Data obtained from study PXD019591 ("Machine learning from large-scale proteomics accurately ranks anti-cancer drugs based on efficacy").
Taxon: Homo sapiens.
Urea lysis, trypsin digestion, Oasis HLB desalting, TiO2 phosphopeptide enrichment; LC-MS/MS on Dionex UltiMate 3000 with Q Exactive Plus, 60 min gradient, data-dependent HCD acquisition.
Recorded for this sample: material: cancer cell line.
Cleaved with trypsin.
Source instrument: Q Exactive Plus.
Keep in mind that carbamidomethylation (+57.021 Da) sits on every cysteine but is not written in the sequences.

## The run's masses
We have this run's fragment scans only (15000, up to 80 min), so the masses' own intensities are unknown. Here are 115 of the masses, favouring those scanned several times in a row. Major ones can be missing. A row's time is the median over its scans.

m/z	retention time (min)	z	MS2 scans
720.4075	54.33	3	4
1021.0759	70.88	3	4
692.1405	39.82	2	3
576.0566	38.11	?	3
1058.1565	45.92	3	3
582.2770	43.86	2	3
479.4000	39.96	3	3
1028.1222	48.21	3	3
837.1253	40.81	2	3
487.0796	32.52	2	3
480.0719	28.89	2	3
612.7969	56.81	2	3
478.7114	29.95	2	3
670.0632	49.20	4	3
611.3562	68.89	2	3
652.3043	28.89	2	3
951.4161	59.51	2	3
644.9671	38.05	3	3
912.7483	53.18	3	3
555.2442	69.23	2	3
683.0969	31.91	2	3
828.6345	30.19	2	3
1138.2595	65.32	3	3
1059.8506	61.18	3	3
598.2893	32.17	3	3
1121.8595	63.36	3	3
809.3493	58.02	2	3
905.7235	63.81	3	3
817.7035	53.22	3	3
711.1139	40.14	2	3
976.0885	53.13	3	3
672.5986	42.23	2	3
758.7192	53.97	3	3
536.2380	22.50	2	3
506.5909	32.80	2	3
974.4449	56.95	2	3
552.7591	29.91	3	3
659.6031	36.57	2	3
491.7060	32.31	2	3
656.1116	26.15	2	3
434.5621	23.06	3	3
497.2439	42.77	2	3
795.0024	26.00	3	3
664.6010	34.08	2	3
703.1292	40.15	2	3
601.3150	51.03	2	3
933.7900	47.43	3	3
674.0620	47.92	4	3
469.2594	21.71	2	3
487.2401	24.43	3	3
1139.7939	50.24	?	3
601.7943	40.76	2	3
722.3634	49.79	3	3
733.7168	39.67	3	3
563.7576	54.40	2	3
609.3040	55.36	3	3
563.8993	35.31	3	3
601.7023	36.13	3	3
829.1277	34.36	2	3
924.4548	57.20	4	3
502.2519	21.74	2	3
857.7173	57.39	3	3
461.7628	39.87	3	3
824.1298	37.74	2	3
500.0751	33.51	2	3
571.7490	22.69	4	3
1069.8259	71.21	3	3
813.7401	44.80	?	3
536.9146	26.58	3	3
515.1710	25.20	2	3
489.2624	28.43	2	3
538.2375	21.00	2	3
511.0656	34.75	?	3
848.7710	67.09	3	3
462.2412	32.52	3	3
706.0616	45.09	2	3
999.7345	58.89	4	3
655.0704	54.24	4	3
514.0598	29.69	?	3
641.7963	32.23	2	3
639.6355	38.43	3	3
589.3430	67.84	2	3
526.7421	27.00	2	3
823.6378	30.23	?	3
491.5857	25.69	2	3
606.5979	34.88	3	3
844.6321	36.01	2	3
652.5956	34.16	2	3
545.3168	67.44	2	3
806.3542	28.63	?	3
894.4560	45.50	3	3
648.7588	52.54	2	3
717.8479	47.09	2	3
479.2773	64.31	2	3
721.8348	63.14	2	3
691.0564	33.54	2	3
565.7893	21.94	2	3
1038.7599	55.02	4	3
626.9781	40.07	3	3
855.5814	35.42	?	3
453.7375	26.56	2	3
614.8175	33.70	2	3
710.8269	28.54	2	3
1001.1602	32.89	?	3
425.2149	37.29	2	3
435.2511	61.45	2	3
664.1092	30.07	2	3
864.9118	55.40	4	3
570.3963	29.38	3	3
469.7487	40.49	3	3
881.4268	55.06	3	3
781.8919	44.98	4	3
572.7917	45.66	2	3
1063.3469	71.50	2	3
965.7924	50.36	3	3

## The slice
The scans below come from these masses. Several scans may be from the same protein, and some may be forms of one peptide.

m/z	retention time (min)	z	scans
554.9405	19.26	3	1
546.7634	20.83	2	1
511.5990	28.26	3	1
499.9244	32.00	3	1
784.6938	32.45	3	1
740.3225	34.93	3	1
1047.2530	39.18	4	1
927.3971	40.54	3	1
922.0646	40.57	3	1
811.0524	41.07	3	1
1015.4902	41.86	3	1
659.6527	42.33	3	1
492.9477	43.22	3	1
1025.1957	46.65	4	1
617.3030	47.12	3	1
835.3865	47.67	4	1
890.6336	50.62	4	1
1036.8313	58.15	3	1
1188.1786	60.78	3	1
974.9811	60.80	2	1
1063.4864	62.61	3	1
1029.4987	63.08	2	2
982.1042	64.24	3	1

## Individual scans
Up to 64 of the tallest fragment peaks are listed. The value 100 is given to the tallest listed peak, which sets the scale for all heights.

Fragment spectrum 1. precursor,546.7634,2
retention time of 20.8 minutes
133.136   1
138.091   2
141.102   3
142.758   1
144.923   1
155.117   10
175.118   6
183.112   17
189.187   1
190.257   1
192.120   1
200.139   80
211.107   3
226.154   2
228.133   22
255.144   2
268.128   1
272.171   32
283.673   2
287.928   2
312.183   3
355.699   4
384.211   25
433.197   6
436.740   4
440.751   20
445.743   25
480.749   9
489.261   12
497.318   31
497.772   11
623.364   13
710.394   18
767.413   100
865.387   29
Fragment ions:
| m/z | ion |
|---|---|
| 175.118 | y1 +R |
| 272.171 | y2 +P |
| 865.387 | y7 |
| 433.197 | y7 2+ |
| 228.133 | b2 +VQ |
| 255.144 | y2-NH3 |
| 767.413 | y7-H3PO4 |
| 384.211 | y7-H3PO4 2+ |
| 211.107 | b2-NH3 |
| 200.139 | a2 |
| 497.772 | prec-H3PO4 2+ |
Ranking:
  VQS(+79.97)LAQNPR: 45%
  other: 55%
From: Protein cramped-like (CRAMP1, Q96RY5), if the peptide is right

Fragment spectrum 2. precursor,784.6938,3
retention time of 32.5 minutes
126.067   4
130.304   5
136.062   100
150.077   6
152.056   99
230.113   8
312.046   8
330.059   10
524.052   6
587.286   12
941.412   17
Fragment ions:
| m/z | ion |
|---|---|
| 587.286 | y7 |
| 941.412 | y22 2+ |
| 230.113 | b3 +SAA |
Ranking:
  SAAAGLGGGGSRSSPGSVAAS(+79.97)PSGGGGR: 25%
  SAAAGLGGGGSRSS(+79.97)PGSVAASPSGGGGR: 20%
  other: 55%
From: Oxysterol-binding protein-related protein 10 (OSBPL10, Q9BXB5), if the peptide is right

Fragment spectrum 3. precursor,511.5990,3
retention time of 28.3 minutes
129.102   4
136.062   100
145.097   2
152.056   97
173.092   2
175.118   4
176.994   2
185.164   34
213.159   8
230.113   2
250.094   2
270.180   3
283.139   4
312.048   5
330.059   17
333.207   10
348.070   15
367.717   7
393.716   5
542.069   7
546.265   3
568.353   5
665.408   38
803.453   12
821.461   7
Fragment ions:
| m/z | ion |
|---|---|
| 175.118 | y1 +R |
| 568.353 | y5 |
| 665.408 | y6 +P |
| 333.207 | y6 2+ |
| 546.265 | y10 2+ |
| 213.159 | b2 +LV |
| 270.180 | b3 +G |
| 367.717 | y7-H3PO4 2+ |
| 821.461 | y8-H3PO4 |
| 185.164 | a2 |
| 230.113 | internal-GAT |
Ranking:
  LVGATATSS(+79.97)PPPKAR: 95%
From: UAP56-interacting factor (FYTTD1, Q96QD9)

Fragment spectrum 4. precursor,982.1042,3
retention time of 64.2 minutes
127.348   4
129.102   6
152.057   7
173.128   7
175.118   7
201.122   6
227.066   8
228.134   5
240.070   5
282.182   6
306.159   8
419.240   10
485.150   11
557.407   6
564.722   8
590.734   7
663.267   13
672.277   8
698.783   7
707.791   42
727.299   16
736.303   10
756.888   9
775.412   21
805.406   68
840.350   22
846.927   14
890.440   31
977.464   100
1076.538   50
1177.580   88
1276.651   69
Fragment ions:
| m/z | ion |
|---|---|
| 175.118 | y1 +R |
| 306.159 | y2 +M |
| 419.240 | y3 +L |
| 775.412 | y6 +VQE |
| 890.440 | y7 +D |
| 977.464 | y8 +S |
| 1076.538 | y9 +V |
| 1177.580 | y10 +T |
| 1276.651 | y11 +V |
| 227.066 | b2-H3PO4 |
| 485.150 | b4-H3PO4 |
| 840.350 | b7-H3PO4 |
| 564.722 | b11-H3PO4 2+ |
| 672.277 | b13-H3PO4 2+ |
| 707.791 | b14-H3PO4 2+ |
| 736.303 | b15-H3PO4 2+ |
| 173.128 | internal-VT-CO |
| 201.122 | internal-VT |
| 228.134 | internal-VQ |
Ranking:
  (+42.01)-S(+79.97)DEEARQSGGSSQAGVVTVSDVQELMR: 95%
From: 26S proteasome non-ATPase regulatory subunit 9 (PSMD9, O00233)

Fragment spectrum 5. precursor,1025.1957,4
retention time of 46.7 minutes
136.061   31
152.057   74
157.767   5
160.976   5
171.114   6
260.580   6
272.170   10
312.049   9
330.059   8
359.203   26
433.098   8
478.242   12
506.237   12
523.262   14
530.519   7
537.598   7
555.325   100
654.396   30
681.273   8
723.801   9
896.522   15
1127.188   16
Fragment ions:
| m/z | ion |
|---|---|
| 359.203 | y3 +PSR |
| 555.325 | y5 +PV |
| 654.396 | y6 +V |
| 896.522 | y8 +LE |
| 523.262 | b5 |
| 506.237 | b5-NH3 |
| 171.114 | internal-LG |
Ranking:
  QSLGHPPPEPGPDRVADAKGDS(+79.97)ES(+79.97)EEDEDLEVPVPSR: 60%
  other: 40%
From: cAMP-dependent protein kinase type II-alpha regulatory subunit (PRKAR2A, P13861), if the peptide is right

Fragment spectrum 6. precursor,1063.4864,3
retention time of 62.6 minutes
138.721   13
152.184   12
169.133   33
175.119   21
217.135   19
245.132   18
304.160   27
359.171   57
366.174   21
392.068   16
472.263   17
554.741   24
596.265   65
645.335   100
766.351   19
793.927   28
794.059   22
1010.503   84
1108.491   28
Fragment ions:
| m/z | ion |
|---|---|
| 175.119 | y1 +R |
| 304.160 | y2 +E |
| 645.335 | y5 +PMI |
| 1108.491 | y9 |
| 554.741 | y9 2+ |
| 245.132 | b2 +IM |
| 359.171 | b3 +N |
| 1010.503 | y9-H3PO4 |
| 596.265 | y10-H2O 2+ |
| 766.351 | y14-H3PO4 2+ |
| 217.135 | a2 |
Ranking:
  IMNMIEEIKTPASTPVS(+79.97)GTPQAS(+79.97)PMIER: 35%
  IMNMIEEIKTPASTPVSGT(+79.97)PQAS(+79.97)PMIER: 20%
  IMNMIEEIKT(+79.97)PASTPVSGTPQAS(+79.97)PMIER: 15%
  IMNMIEEIKTPAST(+79.97)PVSGTPQAS(+79.97)PMIER: 15%
  other: 15%
From: BAR/IMD domain-containing adapter protein 2-like 1 (BAIAP2L1, Q9UHR4)

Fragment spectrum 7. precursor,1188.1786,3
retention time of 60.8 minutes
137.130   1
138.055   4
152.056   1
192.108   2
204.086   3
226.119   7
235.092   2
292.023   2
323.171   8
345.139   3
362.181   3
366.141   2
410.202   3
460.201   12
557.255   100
Fragment ions:
| m/z | ion |
|---|---|
| 235.092 | y2 +SE |
| 460.201 | y4 +PQ |
| 557.255 | y5 +P |
| 362.181 | b3 +(-17.03)-QLH |
| 410.202 | b8 2+ |
| 345.139 | y3-H2O |
| 226.119 | internal-QP |
| 323.171 | internal-QPP |
Ranking:
  (-17.03)-QLHLEGASLELSDDDTESKTS(+79.97)DVNETQPPQSE: 10%
  (-17.03)-QLHLEGASLELSDDDTES(+79.97)KTSDVNETQPPQSE: 10%
  (-17.03)-QLHLEGASLELS(+79.97)DDDTESKTSDVNETQPPQSE: 10%
  (-17.03)-QLHLEGASLELSDDDTESKT(+79.97)SDVNETQPPQSE: 5%
  other: 65%
From: Myosin-10 (MYH10, P35580), if the peptide is right

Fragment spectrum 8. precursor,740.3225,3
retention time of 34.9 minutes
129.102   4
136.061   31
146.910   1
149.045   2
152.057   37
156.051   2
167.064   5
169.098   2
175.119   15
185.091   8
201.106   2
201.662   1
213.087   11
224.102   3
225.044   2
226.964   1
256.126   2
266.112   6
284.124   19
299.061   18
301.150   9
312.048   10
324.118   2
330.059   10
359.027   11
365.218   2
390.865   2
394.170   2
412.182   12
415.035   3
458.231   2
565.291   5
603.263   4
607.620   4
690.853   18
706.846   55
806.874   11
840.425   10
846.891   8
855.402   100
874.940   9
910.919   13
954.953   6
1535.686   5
Fragment ions:
| m/z | ion |
|---|---|
| 175.119 | y1 +R |
| 458.231 | y4 +PAD |
| 565.291 | y11 2+ |
| 706.846 | y14 2+ +PGE |
| 213.087 | b2 +DP |
| 284.124 | b3 +A |
| 412.182 | b4 +Q |
| 806.874 | y16-H3PO4 2+ |
| 855.402 | y17-H3PO4 2+ |
| 954.953 | y19-H3PO4 2+ |
| 266.112 | b3-H2O |
| 394.170 | b4-H2O |
| 185.091 | a2 |
| 256.126 | a3 |
| 169.098 | internal-PA |
| 301.150 | internal-ATQ |
Ranking:
  DPAQPMS(+79.97)PGEATQSGARPADR: 90%
From: Myb-binding protein 1A (MYBBP1A, Q9BQG0)

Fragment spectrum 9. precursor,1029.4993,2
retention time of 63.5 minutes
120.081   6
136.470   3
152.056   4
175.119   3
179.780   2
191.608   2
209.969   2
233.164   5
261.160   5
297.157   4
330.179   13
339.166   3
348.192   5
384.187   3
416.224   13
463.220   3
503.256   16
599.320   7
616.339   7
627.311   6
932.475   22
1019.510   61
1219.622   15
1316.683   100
Fragment ions:
| m/z | ion |
|---|---|
| 175.119 | y1 +R |
| 416.224 | y4 +GPS |
| 503.256 | y5 +S |
| 616.339 | y6 +L |
| 932.475 | y9 +TTN |
| 1019.510 | y10 +S |
| 1219.622 | y12 +SL |
| 1316.683 | y13 +P |
| 261.160 | b2 +LF |
| 348.192 | b3 +S |
| 599.320 | y6-NH3 |
| 330.179 | b3-H2O |
| 233.164 | a2 |
| 120.081 | immonium F |
Ranking:
  LFSLS(+79.97)NPSLSTTNLSGPSR: 85%
  LFS(+79.97)LSNPSLSTTNLSGPSR: 10%
From: CREB-regulated transcription coactivator 3 (CRTC3, Q6UUV7)

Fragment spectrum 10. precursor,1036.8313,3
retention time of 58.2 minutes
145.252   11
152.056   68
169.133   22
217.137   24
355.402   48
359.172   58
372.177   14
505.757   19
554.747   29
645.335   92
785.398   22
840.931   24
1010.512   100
Fragment ions:
| m/z | ion |
|---|---|
| 645.335 | y5 |
| 554.747 | y9 2+ |
| 359.172 | b3 +IMN |
| 785.398 | y7-H3PO4 |
| 1010.512 | y9-H3PO4 |
| 505.757 | y9-H3PO4 2+ |
| 217.137 | a2 |
| 372.177 | internal-IEE |
Ranking:
  IMNMIEEIKTPASTPVSGTPQAS(+79.97)PMIER: 60%
  other: 40%
From: BAR/IMD domain-containing adapter protein 2-like 1 (BAIAP2L1, Q9UHR4), if the peptide is right

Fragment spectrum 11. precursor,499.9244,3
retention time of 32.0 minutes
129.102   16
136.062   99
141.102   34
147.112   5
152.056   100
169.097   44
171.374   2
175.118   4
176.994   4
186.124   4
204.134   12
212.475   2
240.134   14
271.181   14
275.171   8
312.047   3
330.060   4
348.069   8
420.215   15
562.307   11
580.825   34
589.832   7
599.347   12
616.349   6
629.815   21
Fragment ions:
| m/z | ion |
|---|---|
| 147.112 | y1 +K |
| 204.134 | y2 +G |
| 275.171 | y3 +A |
| 599.347 | y6 +PNL |
| 629.815 | y12 2+ |
| 420.215 | y12 3+ |
| 169.097 | b2 +AP |
| 240.134 | b3 +A |
| 129.102 | y1-H2O |
| 186.124 | y2-H2O |
| 580.825 | y12-H3PO4 2+ |
| 616.349 | y13-H3PO4 2+ |
| 141.102 | a2 |
Ranking:
  APAPAAPRS(+79.97)PNLAGK: 90%
From: Microtubule cross-linking factor 1 (MTCL1, Q9Y4B5)

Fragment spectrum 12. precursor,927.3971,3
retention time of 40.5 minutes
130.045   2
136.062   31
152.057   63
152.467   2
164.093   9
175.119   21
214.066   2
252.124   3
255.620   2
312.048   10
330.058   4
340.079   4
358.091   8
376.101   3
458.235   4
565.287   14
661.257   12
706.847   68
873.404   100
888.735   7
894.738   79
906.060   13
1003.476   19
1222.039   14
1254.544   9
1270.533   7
Fragment ions:
| m/z | ion |
|---|---|
| 175.119 | y1 +R |
| 458.235 | y4 +PAD |
| 565.287 | y11 2+ |
| 706.847 | y14 2+ +PGE |
| 661.257 | b5 |
| 1254.544 | b24-H3PO4 2+ |
| 894.738 | prec-H3PO4 3+ |
| 906.060 | prec-CH4SO 3+ |
Ranking:
  (+42.01)-MESRDPAQPM(+15.99)S(+79.97)PGEATQSGARPADR: 30%
  (+42.01)-M(+15.99)ESRDPAQPMS(+79.97)PGEATQSGARPADR: 30%
  other: 40%
From: Myb-binding protein 1A (MYBBP1A, Q9BQG0), if the peptide is right

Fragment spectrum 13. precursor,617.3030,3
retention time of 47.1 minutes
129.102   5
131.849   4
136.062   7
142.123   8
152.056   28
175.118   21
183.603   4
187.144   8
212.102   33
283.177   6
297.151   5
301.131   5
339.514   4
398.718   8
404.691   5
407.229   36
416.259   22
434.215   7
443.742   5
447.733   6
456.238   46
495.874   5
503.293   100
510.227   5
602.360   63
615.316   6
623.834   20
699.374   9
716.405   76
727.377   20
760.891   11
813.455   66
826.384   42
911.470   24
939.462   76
Fragment ions:
| m/z | ion |
|---|---|
| 175.118 | y1 +R |
| 416.259 | y3 +QL |
| 503.293 | y4 +S |
| 602.360 | y5 +V |
| 716.405 | y6 +N |
| 813.455 | y7 +P |
| 407.229 | y7 2+ |
| 699.374 | y6-NH3 |
| 398.718 | y7-NH3 2+ |
| 623.834 | y12-H3PO4 2+ |
| 826.384 | b8-H3PO4 |
| 939.462 | b9-H3PO4 |
| 510.227 | b9-H2O 2+ |
| 187.144 | a2 |
| 212.102 | internal-PN |
| 301.131 | internal-YH |
Ranking:
  LTQYHGGS(+79.97)LPNVSQLR: 90%
  LT(+79.97)QYHGGSLPNVSQLR: 5%
From: CREB-regulated transcription coactivator 3 (CRTC3, Q6UUV7)

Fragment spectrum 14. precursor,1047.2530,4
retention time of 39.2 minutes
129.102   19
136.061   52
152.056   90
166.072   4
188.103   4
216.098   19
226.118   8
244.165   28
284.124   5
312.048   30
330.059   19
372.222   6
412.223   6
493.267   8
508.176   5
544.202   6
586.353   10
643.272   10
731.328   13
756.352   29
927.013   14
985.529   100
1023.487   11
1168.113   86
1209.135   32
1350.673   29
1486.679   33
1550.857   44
Fragment ions:
| m/z | ion |
|---|---|
| 244.165 | y2 +PK |
| 372.222 | y3 +Q |
| 586.353 | y5 +TI |
| 985.529 | y9 |
| 493.267 | y9 2+ |
| 1550.857 | y15 |
| 927.013 | y18 2+ +SSK |
| 1168.113 | y22 2+ |
| 1350.673 | y25 2+ +PST(+79.97) |
| 216.098 | b2 +SQ |
| 731.328 | b8 |
| 1486.679 | b15 |
| 129.102 | y1-H2O |
| 544.202 | b6-NH3 |
| 643.272 | b7-NH3 |
| 188.103 | a2 |
| 226.118 | internal-PQ |
| 284.124 | internal-PGE |
Ranking:
  SQGSSNVAPGEKQTDPST(+79.97)PQQESSKPLGGIQPSSQTIQPK: 60%
  SQGSSNVAPGEKQTDPS(+79.97)TPQQESSKPLGGIQPSSQTIQPK: 25%
From: a variant or close relative of Cyclin-dependent kinase 13 (CDK13, Q14004)

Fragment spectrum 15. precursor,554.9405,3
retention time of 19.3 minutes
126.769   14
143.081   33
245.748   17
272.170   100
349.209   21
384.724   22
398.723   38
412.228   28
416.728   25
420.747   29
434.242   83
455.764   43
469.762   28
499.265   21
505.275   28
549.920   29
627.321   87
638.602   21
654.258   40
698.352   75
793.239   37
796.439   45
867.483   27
Fragment ions:
| m/z | ion |
|---|---|
| 272.170 | y2 +PR |
| 654.258 | y6 |
| 796.439 | b9 |
| 398.723 | b9 2+ |
| 867.483 | b10 +A |
| 434.242 | b10 2+ |
| 469.762 | b11 2+ +A |
| 505.275 | b12 2+ +A |
| 412.228 | y4-H3PO4 |
| 499.265 | y5-H3PO4 |
| 627.321 | y7-H3PO4 |
| 698.352 | y8-H3PO4 |
| 143.081 | internal-AA |
Ranking:
  GSGKRPAAAAAAGSAS(+79.97)PR: 90%
From: ATPase WRNIP1 (WRNIP1, Q96S55)

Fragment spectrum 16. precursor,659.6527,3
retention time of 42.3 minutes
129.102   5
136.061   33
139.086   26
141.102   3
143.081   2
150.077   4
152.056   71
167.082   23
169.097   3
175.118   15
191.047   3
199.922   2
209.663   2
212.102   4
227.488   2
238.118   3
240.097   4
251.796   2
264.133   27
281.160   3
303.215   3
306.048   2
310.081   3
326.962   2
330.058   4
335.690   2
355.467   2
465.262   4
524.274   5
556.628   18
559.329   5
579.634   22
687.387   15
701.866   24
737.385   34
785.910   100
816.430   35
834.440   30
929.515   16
Fragment ions:
| m/z | ion |
|---|---|
| 175.118 | y1 +R |
| 303.215 | y2 +K |
| 559.329 | y4 +QQ |
| 687.387 | y5 +Q |
| 816.430 | y6 +E |
| 929.515 | y7 +I |
| 465.262 | y7 2+ |
| 701.866 | y12 2+ |
| 737.385 | y13 2+ +A |
| 785.910 | y14 2+ +P |
| 834.440 | y15 2+ +P |
| 556.628 | y15 3+ |
| 143.081 | b2 +AA |
| 310.081 | b3 +S(+79.97) |
| 212.102 | b3-H3PO4 |
| 141.102 | internal-PA-CO |
| 169.097 | internal-PA |
Ranking:
  AAS(+79.97)PPASASDLIEQQQKR: 99%
From: Striatin-interacting protein 1 (STRIP1, Q5VSL9)

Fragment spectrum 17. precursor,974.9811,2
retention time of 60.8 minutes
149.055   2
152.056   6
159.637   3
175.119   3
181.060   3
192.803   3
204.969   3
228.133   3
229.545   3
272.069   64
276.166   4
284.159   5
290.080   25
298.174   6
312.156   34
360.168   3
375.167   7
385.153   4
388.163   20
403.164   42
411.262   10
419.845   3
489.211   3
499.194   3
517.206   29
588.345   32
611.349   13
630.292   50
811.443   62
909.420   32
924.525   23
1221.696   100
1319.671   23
Fragment ions:
| m/z | ion |
|---|---|
| 175.119 | y1 +R |
| 276.166 | y2 +T |
| 588.345 | y5 +PSK |
| 909.420 | y8 +PGS(+79.97) |
| 1319.671 | y12 |
| 290.080 | b2 +(+42.01)-SC |
| 403.164 | b3 +I |
| 517.206 | b4 +N |
| 630.292 | b5 +L |
| 811.443 | y8-H3PO4 |
| 924.525 | y9-H3PO4 |
| 1221.696 | y12-H3PO4 |
| 611.349 | y12-H3PO4 2+ |
| 272.069 | b2-H2O |
| 385.153 | b3-H2O |
| 499.194 | b4-H2O |
| 375.167 | a3 |
| 489.211 | a4 |
| 228.133 | internal-IN |
| 298.174 | internal-PTV |
| 388.163 | internal-CIN |
| 411.262 | internal-LPTV |
Ranking:
  (+42.01)-SCINLPTVLPGS(+79.97)PSKTR: 98%
From: Thymidine kinase, cytosolic (TK1, P04183)

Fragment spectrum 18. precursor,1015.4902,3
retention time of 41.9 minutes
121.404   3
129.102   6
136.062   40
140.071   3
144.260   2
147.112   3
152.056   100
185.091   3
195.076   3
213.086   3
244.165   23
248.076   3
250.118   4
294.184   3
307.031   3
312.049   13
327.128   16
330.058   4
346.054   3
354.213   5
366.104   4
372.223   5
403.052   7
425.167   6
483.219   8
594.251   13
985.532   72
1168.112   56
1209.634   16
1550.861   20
Fragment ions:
| m/z | ion |
|---|---|
| 147.112 | y1 +K |
| 244.165 | y2 +P |
| 372.223 | y3 +Q |
| 985.532 | y9 |
| 1550.861 | y15 |
| 1168.112 | y22 2+ |
| 129.102 | y1-H2O |
| 354.213 | y3-H2O |
| 1209.634 | y11-NH3 |
| 213.086 | b2-NH3 |
| 327.128 | b3-H2O |
| 425.167 | b4-NH3 |
| 185.091 | internal-PS |
| 366.104 | internal-PST(+79.97) |
| 483.219 | internal-PQQE |
Ranking:
  QTDPST(+79.97)PQQESSKPLGGIQPSSQTIQPK: 55%
  other: 45%
From: Cyclin-dependent kinase 13 (CDK13, Q14004), if the peptide is right

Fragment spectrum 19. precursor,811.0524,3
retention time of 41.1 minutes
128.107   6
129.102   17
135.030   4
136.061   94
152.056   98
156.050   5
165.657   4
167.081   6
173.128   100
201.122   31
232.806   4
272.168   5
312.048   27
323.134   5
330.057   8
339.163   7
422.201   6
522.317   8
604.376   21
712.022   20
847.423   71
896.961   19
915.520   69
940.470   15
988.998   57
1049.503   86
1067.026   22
Fragment ions:
| m/z | ion |
|---|---|
| 604.376 | y5 |
| 915.520 | y8 +PVD |
| 522.317 | y9 2+ +K |
| 847.423 | y15 2+ |
| 896.961 | y16 2+ +V |
| 940.470 | y17 2+ +S |
| 988.998 | y18 2+ +P |
| 201.122 | b2 +SI |
| 129.102 | y1-H2O |
| 1067.026 | y20-H3PO4 2+ |
| 173.128 | a2 |
Ranking:
  SISS(+79.97)PSVSSETMDKPVDLSTRK: 75%
  SIS(+79.97)SPSVSSETMDKPVDLSTRK: 15%
From: E3 SUMO-protein ligase RanBP2 (RANBP2, P49792)

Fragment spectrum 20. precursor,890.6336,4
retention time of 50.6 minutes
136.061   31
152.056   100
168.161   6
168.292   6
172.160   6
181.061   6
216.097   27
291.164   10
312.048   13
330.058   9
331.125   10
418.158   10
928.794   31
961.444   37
Fragment ions:
| m/z | ion |
|---|---|
| 291.164 | y3 +SGK |
| 216.097 | b2 +SQ |
| 331.125 | b3 +D |
| 418.158 | b4 +S |
Ranking:
  SQDSYPVS(+79.97)PRPFSSPSMS(+79.97)PSHGMNIHNLASGK: 10%
  SQDSYPVSPRPFSS(+79.97)PSMS(+79.97)PSHGMNIHNLASGK: 10%
  SQDSYPVS(+79.97)PRPFSS(+79.97)PSMSPSHGMNIHNLASGK: 10%
  other: 70%
From: Ran-binding protein 9 (RANBP9, Q96S59), if the peptide is right

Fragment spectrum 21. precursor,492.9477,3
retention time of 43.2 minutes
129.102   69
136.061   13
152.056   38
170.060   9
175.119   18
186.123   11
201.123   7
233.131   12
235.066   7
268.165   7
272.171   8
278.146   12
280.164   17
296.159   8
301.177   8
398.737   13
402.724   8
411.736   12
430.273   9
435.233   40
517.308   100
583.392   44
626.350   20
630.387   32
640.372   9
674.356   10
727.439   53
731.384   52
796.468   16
Fragment ions:
| m/z | ion |
|---|---|
| 175.119 | y1 +R |
| 430.273 | y4 +ALA |
| 517.308 | y5 +S |
| 630.387 | y6 +L |
| 727.439 | y7 +P |
| 186.123 | b2 +KG |
| 583.392 | b6 |
| 796.468 | y8-H3PO4 |
| 398.737 | y8-H3PO4 2+ |
| 268.165 | b3-NH3 |
| 201.123 | internal-LS |
Ranking:
  KGVLGKS(+79.97)PLSALAR: 99%
From: Myb-binding protein 1A (MYBBP1A, Q9BQG0)

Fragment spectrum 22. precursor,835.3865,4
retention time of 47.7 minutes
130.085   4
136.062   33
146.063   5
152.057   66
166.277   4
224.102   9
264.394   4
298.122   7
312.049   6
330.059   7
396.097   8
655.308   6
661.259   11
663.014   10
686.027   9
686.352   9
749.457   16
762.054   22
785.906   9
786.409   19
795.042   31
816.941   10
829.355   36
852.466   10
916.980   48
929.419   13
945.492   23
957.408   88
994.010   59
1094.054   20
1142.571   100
Fragment ions:
| m/z | ion |
|---|---|
| 749.457 | y6 |
| 816.941 | y15 2+ |
| 852.466 | y16 2+ +A |
| 916.980 | y17 2+ +E |
| 945.492 | y18 2+ +G |
| 994.010 | y19 2+ +P |
| 663.014 | y19 3+ |
| 661.259 | b5 |
| 829.355 | b7 +PA |
| 957.408 | b8 +Q |
| 130.085 | y1-NH3 |
| 1094.054 | y21-H3PO4 2+ |
| 1142.571 | y22-H3PO4 2+ |
| 146.063 | a1 |
| 396.097 | internal-PMS(+79.97) |
Ranking:
  (+42.01)-MESRDPAQPMS(+79.97)PGEATQSGARPADRYGLLK: 90%
From: Myb-binding protein 1A (MYBBP1A, Q9BQG0)

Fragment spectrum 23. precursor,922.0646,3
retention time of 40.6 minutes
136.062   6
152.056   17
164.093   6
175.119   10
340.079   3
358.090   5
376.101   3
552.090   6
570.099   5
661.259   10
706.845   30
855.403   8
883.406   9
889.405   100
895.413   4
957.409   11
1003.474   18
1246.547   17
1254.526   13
Compared with scan 22, the neutral mass is about 574.34 Da lighter. Recurring here: that scan's b5 and b8. Moved by the same mass, divided by the ion's charge: that scan's y6 to 175.119 (y1 here), y19 2+ to 706.845 (y14 2+ here).
Fragment ions:
| m/z | ion |
|---|---|
| 175.119 | y1 +R |
| 706.845 | y14 2+ |
| 661.259 | b5 |
| 957.409 | b8 +PAQ |
| 855.403 | y17-H3PO4 2+ |
| 1003.474 | y20-H3PO4 2+ |
| 1254.526 | b11-H3PO4 |
| 1246.547 | b24-H3PO4 2+ |
| 889.405 | prec-H3PO4 3+ |
Ranking:
  (+42.01)-MESRDPAQPMS(+79.97)PGEATQSGARPADR: 60%
  other: 40%
From: Myb-binding protein 1A (MYBBP1A, Q9BQG0), if the peptide is right

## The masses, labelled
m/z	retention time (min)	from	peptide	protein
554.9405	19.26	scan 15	GSGKRPAAAAAAGSAS(+79.97)PR	WRNIP1
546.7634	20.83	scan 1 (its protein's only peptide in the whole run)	VQS(+79.97)LAQNPR (only a guess)	CRAMP1, if the peptide is right (rests on one peptide)
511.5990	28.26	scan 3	LVGATATSS(+79.97)PPPKAR	FYTTD1
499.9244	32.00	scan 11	APAPAAPRS(+79.97)PNLAGK	MTCL1
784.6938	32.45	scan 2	SAAAGLGGGGSRSSPGSVAAS(+79.97)PSGGGGR (only a guess)	OSBPL10, if the peptide is right
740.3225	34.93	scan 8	DPAQPMS(+79.97)PGEATQSGARPADR	MYBBP1A
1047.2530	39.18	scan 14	SQGSSNVAPGEKQTDPST(+79.97)PQQESSKPLGGIQPSSQTIQPK (site uncertain)	a variant or close relative of CDK13
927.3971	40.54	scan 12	(+42.01)-MESRDPAQPM(+15.99)S(+79.97)PGEATQSGARPADR (only a guess)	MYBBP1A, if the peptide is right
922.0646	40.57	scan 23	(+42.01)-MESRDPAQPMS(+79.97)PGEATQSGARPADR (uncertain)	MYBBP1A, if the peptide is right
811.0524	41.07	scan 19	SISS(+79.97)PSVSSETMDKPVDLSTRK (site uncertain)	RANBP2
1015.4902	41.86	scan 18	QTDPST(+79.97)PQQESSKPLGGIQPSSQTIQPK (uncertain)	CDK13, if the peptide is right
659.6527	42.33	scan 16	AAS(+79.97)PPASASDLIEQQQKR	STRIP1
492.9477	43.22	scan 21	KGVLGKS(+79.97)PLSALAR	MYBBP1A
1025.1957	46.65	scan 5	QSLGHPPPEPGPDRVADAKGDS(+79.97)ES(+79.97)EEDEDLEVPVPSR (uncertain)	PRKAR2A, if the peptide is right
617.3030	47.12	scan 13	LTQYHGGS(+79.97)LPNVSQLR (site uncertain)	CRTC3
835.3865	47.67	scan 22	(+42.01)-MESRDPAQPMS(+79.97)PGEATQSGARPADRYGLLK	MYBBP1A
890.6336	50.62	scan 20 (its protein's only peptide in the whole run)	SQDSYPVS(+79.97)PRPFSSPSMS(+79.97)PSHGMNIHNLASGK (only a guess)	RANBP9, if the peptide is right (rests on one peptide)
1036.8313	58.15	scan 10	IMNMIEEIKTPASTPVSGTPQAS(+79.97)PMIER (uncertain)	BAIAP2L1, if the peptide is right
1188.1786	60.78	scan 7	(-17.03)-QLHLEGASLELSDDDTESKTS(+79.97)DVNETQPPQSE (only a guess)	MYH10, if the peptide is right
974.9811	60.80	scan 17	(+42.01)-SCINLPTVLPGS(+79.97)PSKTR	TK1
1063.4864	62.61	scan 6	IMNMIEEIKTPASTPVS(+79.97)GTPQAS(+79.97)PMIER (site uncertain)	BAIAP2L1
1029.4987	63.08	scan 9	LFSLS(+79.97)NPSLSTTNLSGPSR (site uncertain)	CRTC3
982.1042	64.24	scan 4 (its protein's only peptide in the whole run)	(+42.01)-S(+79.97)DEEARQSGGSSQAGVVTVSDVQELMR	PSMD9 (rests on one peptide)

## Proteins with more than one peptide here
- Scans 8, 21 and 22: 3 peptides of Myb-binding protein 1A (MYBBP1A, Q9BQG0). These scans cover residues 1-30 and 1284-1297 of its 1328 residues. Scans 12 and 23 may belong here too.
- Scans 9 and 13: 2 peptides of CREB-regulated transcription coactivator 3 (CRTC3, Q6UUV7). These scans cover residues 55-70 and 366-384 of its 619 residues.